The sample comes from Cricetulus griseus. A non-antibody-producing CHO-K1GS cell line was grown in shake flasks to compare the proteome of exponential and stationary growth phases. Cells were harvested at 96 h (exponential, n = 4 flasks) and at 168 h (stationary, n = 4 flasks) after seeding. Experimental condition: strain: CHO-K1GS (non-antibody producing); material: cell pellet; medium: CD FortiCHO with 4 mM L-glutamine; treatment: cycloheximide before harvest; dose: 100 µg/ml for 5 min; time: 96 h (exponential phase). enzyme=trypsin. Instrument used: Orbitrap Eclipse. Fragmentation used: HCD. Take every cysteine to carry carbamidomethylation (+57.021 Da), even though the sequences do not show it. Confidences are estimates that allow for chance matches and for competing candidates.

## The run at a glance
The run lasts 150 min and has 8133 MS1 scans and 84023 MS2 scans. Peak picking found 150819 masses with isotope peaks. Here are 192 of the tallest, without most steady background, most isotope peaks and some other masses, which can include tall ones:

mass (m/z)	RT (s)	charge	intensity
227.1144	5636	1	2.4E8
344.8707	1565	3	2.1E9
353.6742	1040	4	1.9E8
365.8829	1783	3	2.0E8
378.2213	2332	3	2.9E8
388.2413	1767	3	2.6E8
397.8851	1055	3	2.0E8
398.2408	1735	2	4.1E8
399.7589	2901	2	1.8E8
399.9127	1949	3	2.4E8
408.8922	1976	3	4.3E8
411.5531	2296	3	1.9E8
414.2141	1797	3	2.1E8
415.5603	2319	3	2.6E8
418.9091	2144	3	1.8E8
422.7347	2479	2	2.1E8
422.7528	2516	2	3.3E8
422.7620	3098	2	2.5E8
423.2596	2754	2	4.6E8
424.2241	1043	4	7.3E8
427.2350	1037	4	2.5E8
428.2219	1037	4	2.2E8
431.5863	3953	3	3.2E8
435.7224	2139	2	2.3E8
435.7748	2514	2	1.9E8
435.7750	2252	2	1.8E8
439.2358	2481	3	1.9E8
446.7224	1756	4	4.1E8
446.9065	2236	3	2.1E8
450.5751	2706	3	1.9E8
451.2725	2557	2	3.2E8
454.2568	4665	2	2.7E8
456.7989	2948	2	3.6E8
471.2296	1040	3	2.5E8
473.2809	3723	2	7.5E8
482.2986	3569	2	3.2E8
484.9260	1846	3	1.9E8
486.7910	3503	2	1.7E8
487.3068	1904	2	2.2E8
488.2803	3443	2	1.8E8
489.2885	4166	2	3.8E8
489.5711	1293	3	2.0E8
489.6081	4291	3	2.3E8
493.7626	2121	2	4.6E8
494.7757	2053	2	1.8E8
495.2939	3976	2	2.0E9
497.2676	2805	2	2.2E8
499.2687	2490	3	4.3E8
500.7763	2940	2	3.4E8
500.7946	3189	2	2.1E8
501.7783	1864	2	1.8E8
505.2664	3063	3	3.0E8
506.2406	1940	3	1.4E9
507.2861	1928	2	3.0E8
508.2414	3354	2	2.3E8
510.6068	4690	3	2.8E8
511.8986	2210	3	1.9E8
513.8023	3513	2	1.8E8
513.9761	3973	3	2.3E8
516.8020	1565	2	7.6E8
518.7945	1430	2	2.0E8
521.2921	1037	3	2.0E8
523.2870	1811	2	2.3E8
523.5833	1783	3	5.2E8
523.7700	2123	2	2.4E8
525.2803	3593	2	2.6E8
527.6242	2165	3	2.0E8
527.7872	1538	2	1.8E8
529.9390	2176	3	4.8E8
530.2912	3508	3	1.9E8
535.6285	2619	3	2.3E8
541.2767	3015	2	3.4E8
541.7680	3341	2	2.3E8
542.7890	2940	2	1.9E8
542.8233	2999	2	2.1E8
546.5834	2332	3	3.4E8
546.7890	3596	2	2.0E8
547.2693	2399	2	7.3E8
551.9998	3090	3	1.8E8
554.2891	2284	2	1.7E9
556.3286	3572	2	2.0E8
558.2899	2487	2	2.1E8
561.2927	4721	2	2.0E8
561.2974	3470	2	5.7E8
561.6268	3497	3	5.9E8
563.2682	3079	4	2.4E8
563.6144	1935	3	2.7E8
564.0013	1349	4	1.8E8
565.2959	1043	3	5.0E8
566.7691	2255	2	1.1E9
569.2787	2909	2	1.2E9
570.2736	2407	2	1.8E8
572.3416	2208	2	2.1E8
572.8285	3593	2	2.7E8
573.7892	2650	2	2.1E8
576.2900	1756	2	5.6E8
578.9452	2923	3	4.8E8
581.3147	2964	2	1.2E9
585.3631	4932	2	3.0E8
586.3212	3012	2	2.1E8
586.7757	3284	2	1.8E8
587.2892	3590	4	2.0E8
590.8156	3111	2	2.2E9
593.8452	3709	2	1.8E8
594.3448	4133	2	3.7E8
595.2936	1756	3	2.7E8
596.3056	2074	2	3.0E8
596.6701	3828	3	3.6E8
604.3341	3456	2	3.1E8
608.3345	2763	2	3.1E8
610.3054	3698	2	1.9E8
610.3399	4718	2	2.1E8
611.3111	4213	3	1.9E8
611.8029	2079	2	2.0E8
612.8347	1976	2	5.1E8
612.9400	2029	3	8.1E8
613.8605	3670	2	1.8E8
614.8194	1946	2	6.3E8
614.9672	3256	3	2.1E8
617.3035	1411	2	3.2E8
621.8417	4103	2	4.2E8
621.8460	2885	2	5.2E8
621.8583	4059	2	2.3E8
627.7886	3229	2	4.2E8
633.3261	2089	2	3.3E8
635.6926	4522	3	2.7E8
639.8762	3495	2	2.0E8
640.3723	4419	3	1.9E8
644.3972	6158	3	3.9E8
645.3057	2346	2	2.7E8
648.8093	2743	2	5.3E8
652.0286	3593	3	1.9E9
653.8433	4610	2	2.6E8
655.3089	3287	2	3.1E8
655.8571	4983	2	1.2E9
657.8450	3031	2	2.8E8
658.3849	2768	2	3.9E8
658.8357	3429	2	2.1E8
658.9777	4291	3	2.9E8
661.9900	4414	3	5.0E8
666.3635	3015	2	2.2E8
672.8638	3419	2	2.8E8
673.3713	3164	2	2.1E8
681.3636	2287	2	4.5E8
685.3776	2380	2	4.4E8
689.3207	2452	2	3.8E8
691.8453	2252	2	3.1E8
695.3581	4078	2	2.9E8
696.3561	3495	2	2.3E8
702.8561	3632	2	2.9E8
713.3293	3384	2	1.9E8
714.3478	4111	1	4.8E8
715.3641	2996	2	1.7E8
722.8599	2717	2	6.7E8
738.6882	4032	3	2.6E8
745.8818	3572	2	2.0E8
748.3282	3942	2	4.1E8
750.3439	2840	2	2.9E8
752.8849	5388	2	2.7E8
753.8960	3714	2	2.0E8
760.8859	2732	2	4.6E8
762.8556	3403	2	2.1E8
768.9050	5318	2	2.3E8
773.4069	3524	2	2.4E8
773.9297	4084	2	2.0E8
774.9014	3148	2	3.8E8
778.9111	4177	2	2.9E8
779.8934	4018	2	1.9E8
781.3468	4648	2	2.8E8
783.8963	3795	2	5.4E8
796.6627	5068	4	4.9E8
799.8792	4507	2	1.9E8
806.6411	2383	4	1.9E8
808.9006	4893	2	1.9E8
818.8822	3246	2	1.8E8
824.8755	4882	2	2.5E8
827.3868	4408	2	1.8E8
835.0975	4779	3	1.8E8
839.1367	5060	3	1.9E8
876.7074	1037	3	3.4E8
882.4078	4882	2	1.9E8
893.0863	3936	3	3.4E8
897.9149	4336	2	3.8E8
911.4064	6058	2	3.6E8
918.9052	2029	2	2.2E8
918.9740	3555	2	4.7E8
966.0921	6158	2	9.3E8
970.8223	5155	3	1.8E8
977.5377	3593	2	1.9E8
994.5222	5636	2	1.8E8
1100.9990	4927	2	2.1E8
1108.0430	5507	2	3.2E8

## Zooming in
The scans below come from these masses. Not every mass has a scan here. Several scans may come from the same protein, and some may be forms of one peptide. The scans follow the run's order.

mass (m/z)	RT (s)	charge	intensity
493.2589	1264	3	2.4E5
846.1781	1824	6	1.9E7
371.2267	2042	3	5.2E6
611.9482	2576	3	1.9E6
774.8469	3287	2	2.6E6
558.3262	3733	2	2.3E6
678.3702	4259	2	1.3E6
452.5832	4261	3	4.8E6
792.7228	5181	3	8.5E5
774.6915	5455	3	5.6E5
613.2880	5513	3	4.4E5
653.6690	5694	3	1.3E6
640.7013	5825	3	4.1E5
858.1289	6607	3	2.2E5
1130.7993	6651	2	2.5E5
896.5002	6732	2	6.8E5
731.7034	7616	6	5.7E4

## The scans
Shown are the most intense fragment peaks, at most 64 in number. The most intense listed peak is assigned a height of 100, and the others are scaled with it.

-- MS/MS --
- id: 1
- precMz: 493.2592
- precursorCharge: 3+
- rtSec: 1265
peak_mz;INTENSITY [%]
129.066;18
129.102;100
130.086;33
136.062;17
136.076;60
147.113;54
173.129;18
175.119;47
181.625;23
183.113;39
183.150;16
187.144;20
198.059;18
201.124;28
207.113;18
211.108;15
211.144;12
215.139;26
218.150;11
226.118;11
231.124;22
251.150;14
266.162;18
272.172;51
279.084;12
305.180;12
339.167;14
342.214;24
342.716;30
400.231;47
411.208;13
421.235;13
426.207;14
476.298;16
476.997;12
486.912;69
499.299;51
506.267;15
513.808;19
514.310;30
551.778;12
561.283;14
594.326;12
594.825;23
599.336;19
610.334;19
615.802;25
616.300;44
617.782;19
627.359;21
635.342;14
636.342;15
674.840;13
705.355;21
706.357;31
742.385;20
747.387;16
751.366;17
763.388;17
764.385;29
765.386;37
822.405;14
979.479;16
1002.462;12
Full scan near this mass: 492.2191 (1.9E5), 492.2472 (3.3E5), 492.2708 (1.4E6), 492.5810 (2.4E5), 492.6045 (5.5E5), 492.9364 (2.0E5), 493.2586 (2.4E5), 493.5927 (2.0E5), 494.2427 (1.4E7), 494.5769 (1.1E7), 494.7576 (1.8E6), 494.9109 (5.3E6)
Likeliest peptide: KHPLMEDQVQPR
Conf.: almost certain, 99%
Marked peaks: 175.119: y1; 272.172: y2; 400.231: y3; 499.299: y4; 627.359: y5; 742.385: y6; 1002.462: y8; 266.162: b2; 476.298: b4; 426.207: b7 2+; 610.334: y5-NH3

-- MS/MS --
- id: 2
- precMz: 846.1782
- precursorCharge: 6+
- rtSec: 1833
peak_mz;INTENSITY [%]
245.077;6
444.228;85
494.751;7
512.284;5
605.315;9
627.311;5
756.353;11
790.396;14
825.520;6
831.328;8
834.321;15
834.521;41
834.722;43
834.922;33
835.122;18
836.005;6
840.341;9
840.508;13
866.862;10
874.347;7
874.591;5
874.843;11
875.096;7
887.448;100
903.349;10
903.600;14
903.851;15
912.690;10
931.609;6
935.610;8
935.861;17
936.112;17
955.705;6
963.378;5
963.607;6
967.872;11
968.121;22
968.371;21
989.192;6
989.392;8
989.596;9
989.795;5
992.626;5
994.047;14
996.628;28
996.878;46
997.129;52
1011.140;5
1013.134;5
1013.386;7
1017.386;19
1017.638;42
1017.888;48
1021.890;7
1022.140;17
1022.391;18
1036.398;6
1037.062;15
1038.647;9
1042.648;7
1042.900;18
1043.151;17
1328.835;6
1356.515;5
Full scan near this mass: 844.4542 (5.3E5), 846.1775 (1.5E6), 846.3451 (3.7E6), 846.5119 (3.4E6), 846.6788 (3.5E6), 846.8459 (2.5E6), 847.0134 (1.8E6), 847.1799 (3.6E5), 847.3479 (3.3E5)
Likeliest peptide: no reliable match

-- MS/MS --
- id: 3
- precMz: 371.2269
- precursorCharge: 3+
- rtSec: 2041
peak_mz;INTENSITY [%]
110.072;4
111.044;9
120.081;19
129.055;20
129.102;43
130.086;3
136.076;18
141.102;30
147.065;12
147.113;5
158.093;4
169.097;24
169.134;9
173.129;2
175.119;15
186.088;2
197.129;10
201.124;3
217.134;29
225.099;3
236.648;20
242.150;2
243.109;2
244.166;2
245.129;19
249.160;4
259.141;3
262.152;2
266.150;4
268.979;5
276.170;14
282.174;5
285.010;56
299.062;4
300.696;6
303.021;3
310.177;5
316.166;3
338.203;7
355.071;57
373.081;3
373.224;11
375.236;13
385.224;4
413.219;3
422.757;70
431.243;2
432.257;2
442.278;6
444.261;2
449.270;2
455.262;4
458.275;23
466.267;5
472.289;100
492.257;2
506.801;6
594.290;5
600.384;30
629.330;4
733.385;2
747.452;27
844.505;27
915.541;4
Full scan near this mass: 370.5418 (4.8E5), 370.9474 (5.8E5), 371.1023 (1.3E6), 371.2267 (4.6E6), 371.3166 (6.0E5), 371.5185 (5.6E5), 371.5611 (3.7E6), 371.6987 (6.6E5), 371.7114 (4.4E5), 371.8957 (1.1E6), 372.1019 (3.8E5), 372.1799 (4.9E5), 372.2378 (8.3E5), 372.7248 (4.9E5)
Likeliest peptide: VPAPFKPVTR
Conf.: almost certain, 99%
Marked peaks: 175.119: y1; 276.170: y2; 375.236: y3; 472.289: y4; 236.648: y4 2+; 600.384: y5; 300.696: y5 2+; 747.452: y6; 844.505: y7; 422.757: y7 2+; 282.174: y7 3+; 915.541: y8; 458.275: y8 2+; 506.801: y9 2+; 338.203: y9 3+; 197.129: b2; 158.093: y1-NH3; 259.141: y2-NH3; 455.262: y4-NH3; 449.270: y8-H2O 2+; 169.134: a2; 141.102: int PA-CO; 169.097: int PA; 173.129: int VT-CO; 201.124: int VT; 217.134: int PF-CO; 245.129: int PF; 266.150: int PAP; 316.166: int APF; 373.224: int PFK; 413.219: int PAPF; 444.261: int APFK; 120.081: immonium F

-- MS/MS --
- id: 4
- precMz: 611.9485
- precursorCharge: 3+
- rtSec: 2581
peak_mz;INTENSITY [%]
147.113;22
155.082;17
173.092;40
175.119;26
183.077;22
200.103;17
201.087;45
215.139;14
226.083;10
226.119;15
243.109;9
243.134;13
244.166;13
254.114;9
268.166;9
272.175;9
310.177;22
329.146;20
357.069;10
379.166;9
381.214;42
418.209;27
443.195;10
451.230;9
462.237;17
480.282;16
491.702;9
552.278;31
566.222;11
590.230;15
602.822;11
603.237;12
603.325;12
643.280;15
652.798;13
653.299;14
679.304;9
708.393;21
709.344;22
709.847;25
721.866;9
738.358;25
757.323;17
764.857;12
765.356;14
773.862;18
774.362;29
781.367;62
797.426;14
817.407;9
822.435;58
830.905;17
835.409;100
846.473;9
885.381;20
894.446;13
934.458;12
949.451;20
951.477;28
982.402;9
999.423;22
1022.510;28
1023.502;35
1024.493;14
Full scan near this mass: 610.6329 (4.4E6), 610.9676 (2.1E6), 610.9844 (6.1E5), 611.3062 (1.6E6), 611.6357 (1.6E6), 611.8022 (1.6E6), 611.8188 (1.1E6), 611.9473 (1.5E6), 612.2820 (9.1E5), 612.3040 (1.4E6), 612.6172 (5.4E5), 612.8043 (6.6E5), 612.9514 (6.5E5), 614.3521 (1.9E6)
Likeliest peptide: ERENNNQNPWTFER
Conf.: almost certain, 99%
Marked peaks: 175.119: y1; 451.230: y3; 226.119: y3 2+; 552.278: y4; 738.358: y5; 835.409: y6; 418.209: y6 2+; 949.451: y7; 653.299: y10 2+; 643.280: b5; 757.323: b6; 379.166: b6 2+; 885.381: b7; 443.195: b7 2+; 999.423: b8; 817.407: y6-H2O; 982.402: b8-NH3; 491.702: b8-NH3 2+

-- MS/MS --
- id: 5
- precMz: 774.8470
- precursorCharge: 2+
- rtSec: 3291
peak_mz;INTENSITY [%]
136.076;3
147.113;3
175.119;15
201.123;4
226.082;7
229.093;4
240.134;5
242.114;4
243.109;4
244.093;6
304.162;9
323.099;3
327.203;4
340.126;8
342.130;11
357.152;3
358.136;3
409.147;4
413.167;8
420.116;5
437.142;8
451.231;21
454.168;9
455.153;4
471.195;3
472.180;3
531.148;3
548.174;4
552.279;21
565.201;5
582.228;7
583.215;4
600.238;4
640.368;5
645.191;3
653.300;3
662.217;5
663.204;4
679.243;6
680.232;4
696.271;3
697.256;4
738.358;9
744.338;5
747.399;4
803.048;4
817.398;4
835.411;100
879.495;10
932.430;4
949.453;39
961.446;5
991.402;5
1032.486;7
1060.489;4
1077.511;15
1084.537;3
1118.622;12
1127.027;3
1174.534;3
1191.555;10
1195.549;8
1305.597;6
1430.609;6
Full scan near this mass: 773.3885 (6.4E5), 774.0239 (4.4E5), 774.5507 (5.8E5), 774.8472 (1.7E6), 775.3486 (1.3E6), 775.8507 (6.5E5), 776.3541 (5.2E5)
Against scan 4, this peptide measures about 285.14 Da lighter. The peaks in common include scan 4's y1, y3, y4, y5, y6, y7 and y10 2+. Moved by the same mass: that scan's b5 to 358.136 (b3 here), b6 to 472.180 (b4 here), b7 to 600.238 (b5 here).
Likeliest peptide: ENNNQNPWTFER
Conf.: almost certain, 99%
Marked peaks: 175.119: y1; 304.162: y2; 451.231: y3; 552.279: y4; 738.358: y5; 835.411: y6; 949.453: y7; 1077.511: y8; 1191.555: y9; 1305.597: y10; 653.300: y10 2+; 244.093: b2; 358.136: b3; 472.180: b4; 600.238: b5; 817.398: y6-H2O; 932.430: y7-NH3; 1060.489: y8-NH3; 1174.534: y9-NH3; 226.082: b2-H2O; 340.126: b3-H2O; 454.168: b4-H2O; 455.153: b4-NH3; 582.228: b5-H2O; 583.215: b5-NH3; 696.271: b6-H2O; 697.256: b6-NH3; 229.093: int NN; 243.109: int NQ; 357.152: int NNQ; 471.195: int NNNQ

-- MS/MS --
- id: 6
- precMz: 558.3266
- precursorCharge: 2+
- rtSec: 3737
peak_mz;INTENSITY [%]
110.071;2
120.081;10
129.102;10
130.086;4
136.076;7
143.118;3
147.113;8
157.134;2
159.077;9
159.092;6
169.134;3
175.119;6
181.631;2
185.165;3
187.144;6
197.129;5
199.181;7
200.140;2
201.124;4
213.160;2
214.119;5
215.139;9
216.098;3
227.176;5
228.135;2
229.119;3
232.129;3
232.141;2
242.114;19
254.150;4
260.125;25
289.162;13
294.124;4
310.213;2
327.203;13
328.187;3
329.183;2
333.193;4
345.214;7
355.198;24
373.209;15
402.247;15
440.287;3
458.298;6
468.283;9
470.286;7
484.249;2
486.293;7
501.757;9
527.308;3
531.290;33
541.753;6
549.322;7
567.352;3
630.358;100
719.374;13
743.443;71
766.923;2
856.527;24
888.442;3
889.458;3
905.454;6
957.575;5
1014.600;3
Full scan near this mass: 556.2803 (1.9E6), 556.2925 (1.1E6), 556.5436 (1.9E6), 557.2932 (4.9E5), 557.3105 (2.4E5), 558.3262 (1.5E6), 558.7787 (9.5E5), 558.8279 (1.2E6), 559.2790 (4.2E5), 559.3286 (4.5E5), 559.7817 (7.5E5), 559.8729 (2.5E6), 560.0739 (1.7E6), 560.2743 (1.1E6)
Likeliest peptide: TGTLIVELGGR
Conf.: almost certain, 99%
Marked peaks: 175.119: y1; 232.141: y2; 289.162: y3; 402.247: y4; 531.290: y5; 630.358: y6; 743.443: y7; 856.527: y8; 957.575: y9; 1014.600: y10; 159.077: b2; 260.125: b3; 373.209: b4; 486.293: b5; 470.286: y9-H2O 2+; 242.114: b3-H2O; 355.198: b4-H2O; 468.283: b5-H2O; 567.352: b6-H2O; 232.129: a3; 345.214: a4; 458.298: a5; 549.322: parent-H2O 2+; 185.165: int IV-CO; 187.144: int TL-CO; 197.129: int TL-H2O; 199.181: int LI-CO; 201.124: int VE-CO; 213.160: int IV; 215.139: int TL; 227.176: int LI; 228.135: int LGG; 229.119: int VE

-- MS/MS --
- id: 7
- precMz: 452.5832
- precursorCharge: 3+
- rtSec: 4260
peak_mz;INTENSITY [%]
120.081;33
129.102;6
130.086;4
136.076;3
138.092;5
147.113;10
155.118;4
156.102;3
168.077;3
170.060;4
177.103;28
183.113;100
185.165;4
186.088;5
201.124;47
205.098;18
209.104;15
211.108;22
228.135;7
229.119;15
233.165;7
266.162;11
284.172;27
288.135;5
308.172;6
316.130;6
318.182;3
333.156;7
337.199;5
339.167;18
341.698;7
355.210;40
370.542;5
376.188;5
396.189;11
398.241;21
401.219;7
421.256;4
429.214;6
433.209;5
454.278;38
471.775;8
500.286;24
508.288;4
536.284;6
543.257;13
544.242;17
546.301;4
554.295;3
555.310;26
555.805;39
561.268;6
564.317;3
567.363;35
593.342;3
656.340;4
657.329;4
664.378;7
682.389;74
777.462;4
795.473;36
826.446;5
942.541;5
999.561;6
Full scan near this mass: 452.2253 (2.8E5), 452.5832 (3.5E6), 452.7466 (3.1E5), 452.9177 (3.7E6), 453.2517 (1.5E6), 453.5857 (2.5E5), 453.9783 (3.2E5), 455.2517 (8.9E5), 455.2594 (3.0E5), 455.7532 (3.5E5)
Likeliest peptide: EVQGFLDLVAHK
Conf.: almost certain, 99%
Marked peaks: 147.113: y1; 284.172: y2; 355.210: y3; 454.278: y4; 567.363: y5; 682.389: y6; 341.698: y6 2+; 795.473: y7; 398.241: y7 2+; 942.541: y8; 471.775: y8 2+; 999.561: y9; 500.286: y9 2+; 564.317: y10 2+; 229.119: b2; 561.268: b5; 129.102: y1-H2O; 130.086: y1-NH3; 266.162: y2-H2O; 337.199: y3-H2O; 664.378: y6-H2O; 777.462: y7-H2O; 555.310: y10-H2O 2+; 555.805: y10-NH3 2+; 211.108: b2-H2O; 339.167: b3-H2O; 396.189: b4-H2O; 543.257: b5-H2O; 544.242: b5-NH3; 656.340: b6-H2O; 657.329: b6-NH3; 201.124: a2; 177.103: int GF-CO; 186.088: int QG; 205.098: int GF; 209.104: int AH; 228.135: int VQ; 308.172: int VAH; 318.182: int GFL; 333.156: int QGF; 376.188: int FLD; 421.256: int LVAH; 433.209: int GFLD; 120.081: immonium F

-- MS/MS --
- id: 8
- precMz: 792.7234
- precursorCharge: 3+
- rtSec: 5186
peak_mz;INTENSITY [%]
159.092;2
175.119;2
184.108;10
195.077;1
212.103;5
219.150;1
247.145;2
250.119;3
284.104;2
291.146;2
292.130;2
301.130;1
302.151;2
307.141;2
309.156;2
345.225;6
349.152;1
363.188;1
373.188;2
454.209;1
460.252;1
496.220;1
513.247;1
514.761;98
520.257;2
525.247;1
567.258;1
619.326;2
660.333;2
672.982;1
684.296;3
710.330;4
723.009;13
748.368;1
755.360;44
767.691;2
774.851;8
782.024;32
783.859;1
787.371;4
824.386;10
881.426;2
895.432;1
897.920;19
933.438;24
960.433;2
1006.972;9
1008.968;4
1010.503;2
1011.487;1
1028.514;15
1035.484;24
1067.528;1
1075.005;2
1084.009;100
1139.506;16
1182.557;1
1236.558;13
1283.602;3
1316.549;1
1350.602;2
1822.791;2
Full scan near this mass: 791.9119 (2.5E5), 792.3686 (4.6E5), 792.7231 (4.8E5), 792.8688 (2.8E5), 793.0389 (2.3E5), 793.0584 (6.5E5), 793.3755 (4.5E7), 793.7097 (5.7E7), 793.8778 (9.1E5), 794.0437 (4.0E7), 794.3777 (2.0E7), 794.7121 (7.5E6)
Likeliest peptide: VFLPMDVCVQHGVSQEDFLR
Conf.: about even, 60%
Marked peaks: 175.119: y1; 960.433: y16 2+; 1008.968: y17 2+; 672.982: y17 3+; 247.145: b2; 219.150: a2
Looks chimeric with: NPPGFAFVEFEDPRDAEDAVR, charge 3, m/z 793.38; its peaks: 212.103: b2; 309.156: b3; 345.225: y3; 460.252: y4; 513.247: b5; 660.333: y6; 1028.514: y9; 1350.602: b12

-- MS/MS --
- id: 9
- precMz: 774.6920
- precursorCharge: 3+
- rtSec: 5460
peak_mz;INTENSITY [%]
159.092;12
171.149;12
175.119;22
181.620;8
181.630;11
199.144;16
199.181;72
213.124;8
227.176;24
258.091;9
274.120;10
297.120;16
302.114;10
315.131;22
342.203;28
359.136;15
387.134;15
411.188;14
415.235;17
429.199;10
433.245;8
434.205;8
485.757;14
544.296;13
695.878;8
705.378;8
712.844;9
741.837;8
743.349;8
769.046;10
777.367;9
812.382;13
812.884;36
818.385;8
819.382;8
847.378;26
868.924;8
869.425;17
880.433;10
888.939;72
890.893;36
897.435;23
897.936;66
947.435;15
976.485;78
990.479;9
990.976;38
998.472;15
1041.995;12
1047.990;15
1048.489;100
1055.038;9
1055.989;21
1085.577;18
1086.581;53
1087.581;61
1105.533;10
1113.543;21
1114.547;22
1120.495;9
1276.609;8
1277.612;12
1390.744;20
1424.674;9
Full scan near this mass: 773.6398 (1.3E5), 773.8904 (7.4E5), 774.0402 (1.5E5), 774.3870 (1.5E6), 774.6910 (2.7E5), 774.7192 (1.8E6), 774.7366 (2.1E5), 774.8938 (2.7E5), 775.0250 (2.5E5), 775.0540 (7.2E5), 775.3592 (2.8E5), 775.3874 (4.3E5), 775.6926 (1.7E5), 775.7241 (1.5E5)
Likeliest peptide: [+42.0106]-AVDTLSPDWEFDRVDDGSQK
Conf.: about even, 60%
Marked peaks: 847.378: y14 2+; 890.893: y15 2+; 947.435: y16 2+; 213.124: b2; 429.199: b4; 411.188: b4-H2O; 159.092: immonium W
Looks chimeric with: LIDWGLAEFYHPAQEYNVR, charge 3, m/z 774.39; its peaks: 175.119: y1; 227.176: b2; 342.203: b3; 976.485: y8; 1113.543: y9; 1276.609: y10

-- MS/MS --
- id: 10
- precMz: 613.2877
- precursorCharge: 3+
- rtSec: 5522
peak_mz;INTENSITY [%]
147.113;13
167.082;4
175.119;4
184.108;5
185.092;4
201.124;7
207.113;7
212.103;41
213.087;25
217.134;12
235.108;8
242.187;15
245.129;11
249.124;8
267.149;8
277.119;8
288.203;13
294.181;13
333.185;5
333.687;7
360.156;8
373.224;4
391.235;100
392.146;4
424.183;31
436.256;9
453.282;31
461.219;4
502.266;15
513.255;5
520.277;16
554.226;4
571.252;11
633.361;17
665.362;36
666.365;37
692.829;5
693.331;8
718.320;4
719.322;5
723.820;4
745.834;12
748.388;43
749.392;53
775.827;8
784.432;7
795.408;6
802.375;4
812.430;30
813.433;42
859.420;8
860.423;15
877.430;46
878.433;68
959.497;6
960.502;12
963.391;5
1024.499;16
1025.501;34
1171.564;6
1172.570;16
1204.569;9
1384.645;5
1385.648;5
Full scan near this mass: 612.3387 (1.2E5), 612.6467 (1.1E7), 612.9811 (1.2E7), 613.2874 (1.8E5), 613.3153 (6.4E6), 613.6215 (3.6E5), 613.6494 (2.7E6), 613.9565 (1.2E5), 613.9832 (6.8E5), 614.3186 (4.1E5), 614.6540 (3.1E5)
Likeliest peptide: none found
Seems to contain ions of: KIPNPDFFEDLEPFK, charge 3, m/z 612.65; its peaks: 147.113: y1; 242.187: b2; 294.181: y2; 391.235: y3; 453.282: b4; 520.277: y4; 633.361: y5; 665.362: b6; 748.388: y6; 812.430: b7; 877.430: y7; 959.497: b8; 1024.499: y8; 1171.564: y9

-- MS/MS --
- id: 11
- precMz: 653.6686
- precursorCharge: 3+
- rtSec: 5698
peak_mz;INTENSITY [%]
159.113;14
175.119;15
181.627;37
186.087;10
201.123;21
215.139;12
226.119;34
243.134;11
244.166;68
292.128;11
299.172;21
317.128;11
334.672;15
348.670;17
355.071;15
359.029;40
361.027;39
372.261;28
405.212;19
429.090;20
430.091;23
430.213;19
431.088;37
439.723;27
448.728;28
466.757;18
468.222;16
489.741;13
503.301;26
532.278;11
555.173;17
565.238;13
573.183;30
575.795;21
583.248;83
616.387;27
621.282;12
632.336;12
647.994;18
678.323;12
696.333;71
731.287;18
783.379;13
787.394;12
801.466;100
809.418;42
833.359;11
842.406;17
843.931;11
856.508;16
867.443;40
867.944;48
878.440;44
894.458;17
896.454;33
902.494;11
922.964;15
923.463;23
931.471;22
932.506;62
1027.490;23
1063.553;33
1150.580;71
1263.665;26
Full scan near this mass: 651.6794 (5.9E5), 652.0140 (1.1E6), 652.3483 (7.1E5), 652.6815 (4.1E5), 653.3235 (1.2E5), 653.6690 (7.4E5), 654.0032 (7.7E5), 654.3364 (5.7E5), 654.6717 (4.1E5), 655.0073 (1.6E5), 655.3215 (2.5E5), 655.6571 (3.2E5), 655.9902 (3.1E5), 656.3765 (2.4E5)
Likeliest peptide: no peptide assigned

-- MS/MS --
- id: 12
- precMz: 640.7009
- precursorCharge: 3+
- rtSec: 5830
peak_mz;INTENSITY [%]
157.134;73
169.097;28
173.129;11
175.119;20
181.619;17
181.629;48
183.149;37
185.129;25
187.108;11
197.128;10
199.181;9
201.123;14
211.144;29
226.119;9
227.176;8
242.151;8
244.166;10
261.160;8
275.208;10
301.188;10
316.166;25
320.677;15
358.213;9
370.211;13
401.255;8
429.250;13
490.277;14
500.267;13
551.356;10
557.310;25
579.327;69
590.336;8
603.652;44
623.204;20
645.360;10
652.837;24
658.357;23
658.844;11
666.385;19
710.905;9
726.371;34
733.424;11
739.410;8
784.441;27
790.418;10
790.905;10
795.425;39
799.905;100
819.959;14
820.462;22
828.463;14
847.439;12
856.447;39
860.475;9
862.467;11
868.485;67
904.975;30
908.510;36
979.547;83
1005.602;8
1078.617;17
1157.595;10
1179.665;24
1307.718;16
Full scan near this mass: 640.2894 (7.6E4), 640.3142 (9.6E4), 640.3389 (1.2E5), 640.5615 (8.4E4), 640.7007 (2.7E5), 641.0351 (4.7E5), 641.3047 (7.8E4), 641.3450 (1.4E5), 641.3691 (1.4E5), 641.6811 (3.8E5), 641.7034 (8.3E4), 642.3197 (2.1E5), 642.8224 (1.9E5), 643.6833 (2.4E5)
Likeliest peptide: ALPAFLQTVALEDYLKK
Conf.: almost certain, 99%
Marked peaks: 275.208: y2; 551.356: y4; 666.385: y5; 795.425: y6; 908.510: y7; 979.547: y8; 490.277: y8 2+; 1078.617: y9; 1179.665: y10; 590.336: y10 2+; 1307.718: y11; 710.905: y12 2+; 784.441: y13 2+; 819.959: y14 2+; 868.485: y15 2+; 579.327: y15 3+; 185.129: b2; 645.360: y11-H2O 2+; 157.134: a2; 316.166: int PAF; 429.250: int LPAF; 557.310: int PAFLQ; 658.357: int PAFLQT; 820.462: y14 2+ M+1

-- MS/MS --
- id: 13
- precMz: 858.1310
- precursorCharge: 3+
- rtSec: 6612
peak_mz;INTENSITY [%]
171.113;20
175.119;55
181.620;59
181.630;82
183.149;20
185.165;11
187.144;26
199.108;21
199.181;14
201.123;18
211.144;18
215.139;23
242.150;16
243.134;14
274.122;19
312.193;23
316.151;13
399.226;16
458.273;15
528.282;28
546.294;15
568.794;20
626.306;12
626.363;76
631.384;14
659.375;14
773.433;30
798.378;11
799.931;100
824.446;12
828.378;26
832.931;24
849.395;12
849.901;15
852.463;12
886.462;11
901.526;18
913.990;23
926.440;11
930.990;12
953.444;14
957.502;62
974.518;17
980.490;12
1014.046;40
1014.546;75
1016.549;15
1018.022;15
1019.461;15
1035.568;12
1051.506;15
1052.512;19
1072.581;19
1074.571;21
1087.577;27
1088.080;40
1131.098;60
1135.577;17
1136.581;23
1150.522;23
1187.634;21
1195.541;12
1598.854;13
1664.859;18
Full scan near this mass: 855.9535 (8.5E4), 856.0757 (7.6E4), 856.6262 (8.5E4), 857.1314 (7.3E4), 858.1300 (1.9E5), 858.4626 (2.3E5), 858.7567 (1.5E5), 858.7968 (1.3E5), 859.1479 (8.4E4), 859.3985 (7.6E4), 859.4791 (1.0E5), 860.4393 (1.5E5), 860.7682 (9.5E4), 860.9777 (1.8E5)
Likeliest peptide: TPLSFLSLDPLGSDLDKFPAPSVR
Conf.: almost certain, 99%
Marked peaks: 175.119: y1; 458.273: y4; 626.363: y6; 773.433: y7; 901.526: y8; 1016.549: y9; 1598.854: y15; 799.931: y15 2+; 913.990: y17 2+; 957.502: y18 2+; 1014.046: y19 2+; 1087.577: y20 2+; 1131.098: y21 2+; 1187.634: y22 2+; 824.446: y23 3+; 199.108: b2; 312.193: b3; 399.226: b4; 546.294: b5; 659.375: b6; 974.518: b9; 528.282: b5-H2O; 171.113: a2; 631.384: a6; 183.149: int PL-CO; 201.123: int LS; 211.144: int PL; 316.151: int SLD; 1014.546: y19 2+ M+1; 1088.080: y20 2+ M+1

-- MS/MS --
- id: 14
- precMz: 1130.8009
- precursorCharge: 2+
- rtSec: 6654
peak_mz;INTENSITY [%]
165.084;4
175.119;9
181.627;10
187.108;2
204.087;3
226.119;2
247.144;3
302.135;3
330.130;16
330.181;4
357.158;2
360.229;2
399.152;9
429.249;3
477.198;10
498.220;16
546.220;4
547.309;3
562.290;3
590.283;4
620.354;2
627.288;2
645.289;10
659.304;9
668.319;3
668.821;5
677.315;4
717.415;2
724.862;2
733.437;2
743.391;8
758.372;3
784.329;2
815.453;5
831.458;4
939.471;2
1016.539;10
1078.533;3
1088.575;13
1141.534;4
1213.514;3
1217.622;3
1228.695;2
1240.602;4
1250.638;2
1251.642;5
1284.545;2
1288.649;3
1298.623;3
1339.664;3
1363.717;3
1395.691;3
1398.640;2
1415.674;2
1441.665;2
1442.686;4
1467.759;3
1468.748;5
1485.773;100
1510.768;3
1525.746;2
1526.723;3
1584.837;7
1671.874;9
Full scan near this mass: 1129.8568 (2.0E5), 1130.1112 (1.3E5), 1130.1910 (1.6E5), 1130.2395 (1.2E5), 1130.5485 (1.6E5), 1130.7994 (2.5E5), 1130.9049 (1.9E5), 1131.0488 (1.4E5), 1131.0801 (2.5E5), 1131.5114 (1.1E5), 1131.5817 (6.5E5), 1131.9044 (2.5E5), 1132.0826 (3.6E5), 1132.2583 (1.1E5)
Likeliest peptide: none found

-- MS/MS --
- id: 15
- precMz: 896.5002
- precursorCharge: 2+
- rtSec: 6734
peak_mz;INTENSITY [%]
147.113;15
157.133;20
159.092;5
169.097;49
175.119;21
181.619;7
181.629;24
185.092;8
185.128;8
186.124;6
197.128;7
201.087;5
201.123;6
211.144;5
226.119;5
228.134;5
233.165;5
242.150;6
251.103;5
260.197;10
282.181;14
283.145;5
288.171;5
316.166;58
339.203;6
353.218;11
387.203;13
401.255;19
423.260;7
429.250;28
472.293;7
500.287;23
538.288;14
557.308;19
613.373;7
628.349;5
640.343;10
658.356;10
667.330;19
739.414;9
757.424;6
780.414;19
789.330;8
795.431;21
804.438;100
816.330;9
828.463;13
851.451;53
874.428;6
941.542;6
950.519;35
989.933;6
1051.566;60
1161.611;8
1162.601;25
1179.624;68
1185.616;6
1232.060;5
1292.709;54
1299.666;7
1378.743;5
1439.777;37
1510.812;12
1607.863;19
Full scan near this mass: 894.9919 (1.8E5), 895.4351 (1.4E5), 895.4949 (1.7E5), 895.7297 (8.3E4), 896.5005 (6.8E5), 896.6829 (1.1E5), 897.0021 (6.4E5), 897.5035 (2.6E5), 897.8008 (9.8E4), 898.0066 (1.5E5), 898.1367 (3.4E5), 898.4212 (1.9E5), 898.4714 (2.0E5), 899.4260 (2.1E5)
Relative to scan 12, this peptide measures about 128.10 Da lighter. Recurring here: scan 12's b2. Shifted by that mass: that scan's y2 to 147.113 (y1 here), y4 to 423.260 (y3 here), y5 to 538.288 (y4 here), y6 to 667.330 (y5 here), y7 to 780.414 (y6 here).
Likeliest peptide: ALPAFLQTVALEDYLK
Conf.: almost certain, 99%
Marked peaks: 147.113: y1; 260.197: y2; 423.260: y3; 538.288: y4; 667.330: y5; 780.414: y6; 851.451: y7; 950.519: y8; 1051.566: y9; 1179.624: y10; 1292.709: y11; 1439.777: y12; 1510.812: y13; 1607.863: y14; 804.438: y14 2+; 185.128: b2; 282.181: b3; 353.218: b4; 500.287: b5; 613.373: b6; 941.542: b9; 1161.611: y10-H2O; 1162.601: y10-NH3; 795.431: y14-H2O 2+; 157.133: a2; 472.293: a5; 169.097: int PA; 201.123: int TV; 211.144: int LP; 242.150: int LQ; 316.166: int PAF; 429.250: int LPAF; 557.308: int PAFLQ; 658.356: int PAFLQT

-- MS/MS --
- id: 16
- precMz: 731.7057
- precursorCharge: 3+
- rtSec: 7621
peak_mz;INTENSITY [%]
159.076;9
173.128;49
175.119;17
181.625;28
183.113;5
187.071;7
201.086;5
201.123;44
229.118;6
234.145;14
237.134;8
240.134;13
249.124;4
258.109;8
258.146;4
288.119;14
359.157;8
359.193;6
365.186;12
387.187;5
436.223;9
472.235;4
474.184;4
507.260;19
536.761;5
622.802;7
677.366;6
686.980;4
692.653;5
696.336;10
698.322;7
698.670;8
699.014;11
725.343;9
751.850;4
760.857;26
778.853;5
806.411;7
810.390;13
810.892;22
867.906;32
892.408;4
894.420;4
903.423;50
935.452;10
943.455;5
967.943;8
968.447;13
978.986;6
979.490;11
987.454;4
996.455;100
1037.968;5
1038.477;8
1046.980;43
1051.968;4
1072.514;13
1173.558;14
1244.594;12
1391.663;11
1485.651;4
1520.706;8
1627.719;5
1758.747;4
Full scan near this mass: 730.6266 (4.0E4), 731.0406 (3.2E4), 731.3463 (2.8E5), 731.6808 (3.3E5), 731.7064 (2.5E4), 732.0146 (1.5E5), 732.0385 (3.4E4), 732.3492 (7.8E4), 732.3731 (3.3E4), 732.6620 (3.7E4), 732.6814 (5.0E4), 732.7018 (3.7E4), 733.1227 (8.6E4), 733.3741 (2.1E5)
Likeliest peptide: no reliable match

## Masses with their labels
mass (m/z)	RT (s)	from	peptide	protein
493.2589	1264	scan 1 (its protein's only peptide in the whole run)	KHPLMEDQVQPR	Sema4c (rests on one peptide)
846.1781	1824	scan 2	unknown	-
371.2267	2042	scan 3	VPAPFKPVTR	Large ribosomal subunit protein uL16m (G3IIS0)
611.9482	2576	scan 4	ERENNNQNPWTFER	Large ribosomal subunit protein uL16m (G3IIS0)
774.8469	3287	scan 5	ENNNQNPWTFER	Large ribosomal subunit protein uL16m (G3IIS0)
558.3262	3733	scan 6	TGTLIVELGGR	Large ribosomal subunit protein uL16m (G3IIS0)
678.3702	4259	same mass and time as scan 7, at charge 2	EVQGFLDLVAHK	Large ribosomal subunit protein uL16m (G3IIS0)
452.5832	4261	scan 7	EVQGFLDLVAHK	Large ribosomal subunit protein uL16m (G3IIS0)
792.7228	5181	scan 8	VFLPMDVCVQHGVSQEDFLR (uncertain)	Ndufaf6, if the peptide is right
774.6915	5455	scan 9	[+42.0106]-AVDTLSPDWEFDRVDDGSQK (uncertain)	Washc4, if the peptide is right
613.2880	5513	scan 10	unknown	-
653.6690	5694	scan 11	unknown	-
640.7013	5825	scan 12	ALPAFLQTVALEDYLKK	Ndufaf6
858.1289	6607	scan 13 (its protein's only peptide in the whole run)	TPLSFLSLDPLGSDLDKFPAPSVR	Cpeb1 (rests on one peptide)
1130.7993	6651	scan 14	unknown	-
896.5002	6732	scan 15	ALPAFLQTVALEDYLK	Ndufaf6
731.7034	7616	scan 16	unknown	-

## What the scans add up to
- Scans 3, 4, 5, 6 and 7: 5 peptides of Large ribosomal subunit protein uL16m (I79_023744, G3IIS0). These scans cover residues 477-486, 509-519, 524-535 and 557-570 of its 604 residues.
- Scans 12 and 15: 2 peptides of NADH dehydrogenase (ubiquinone) complex I, assembly factor 6 (Ndufaf6, A0A8C2MM26). These scans cover residues 284-300 of its 333 residues. Scan 8 may belong here too.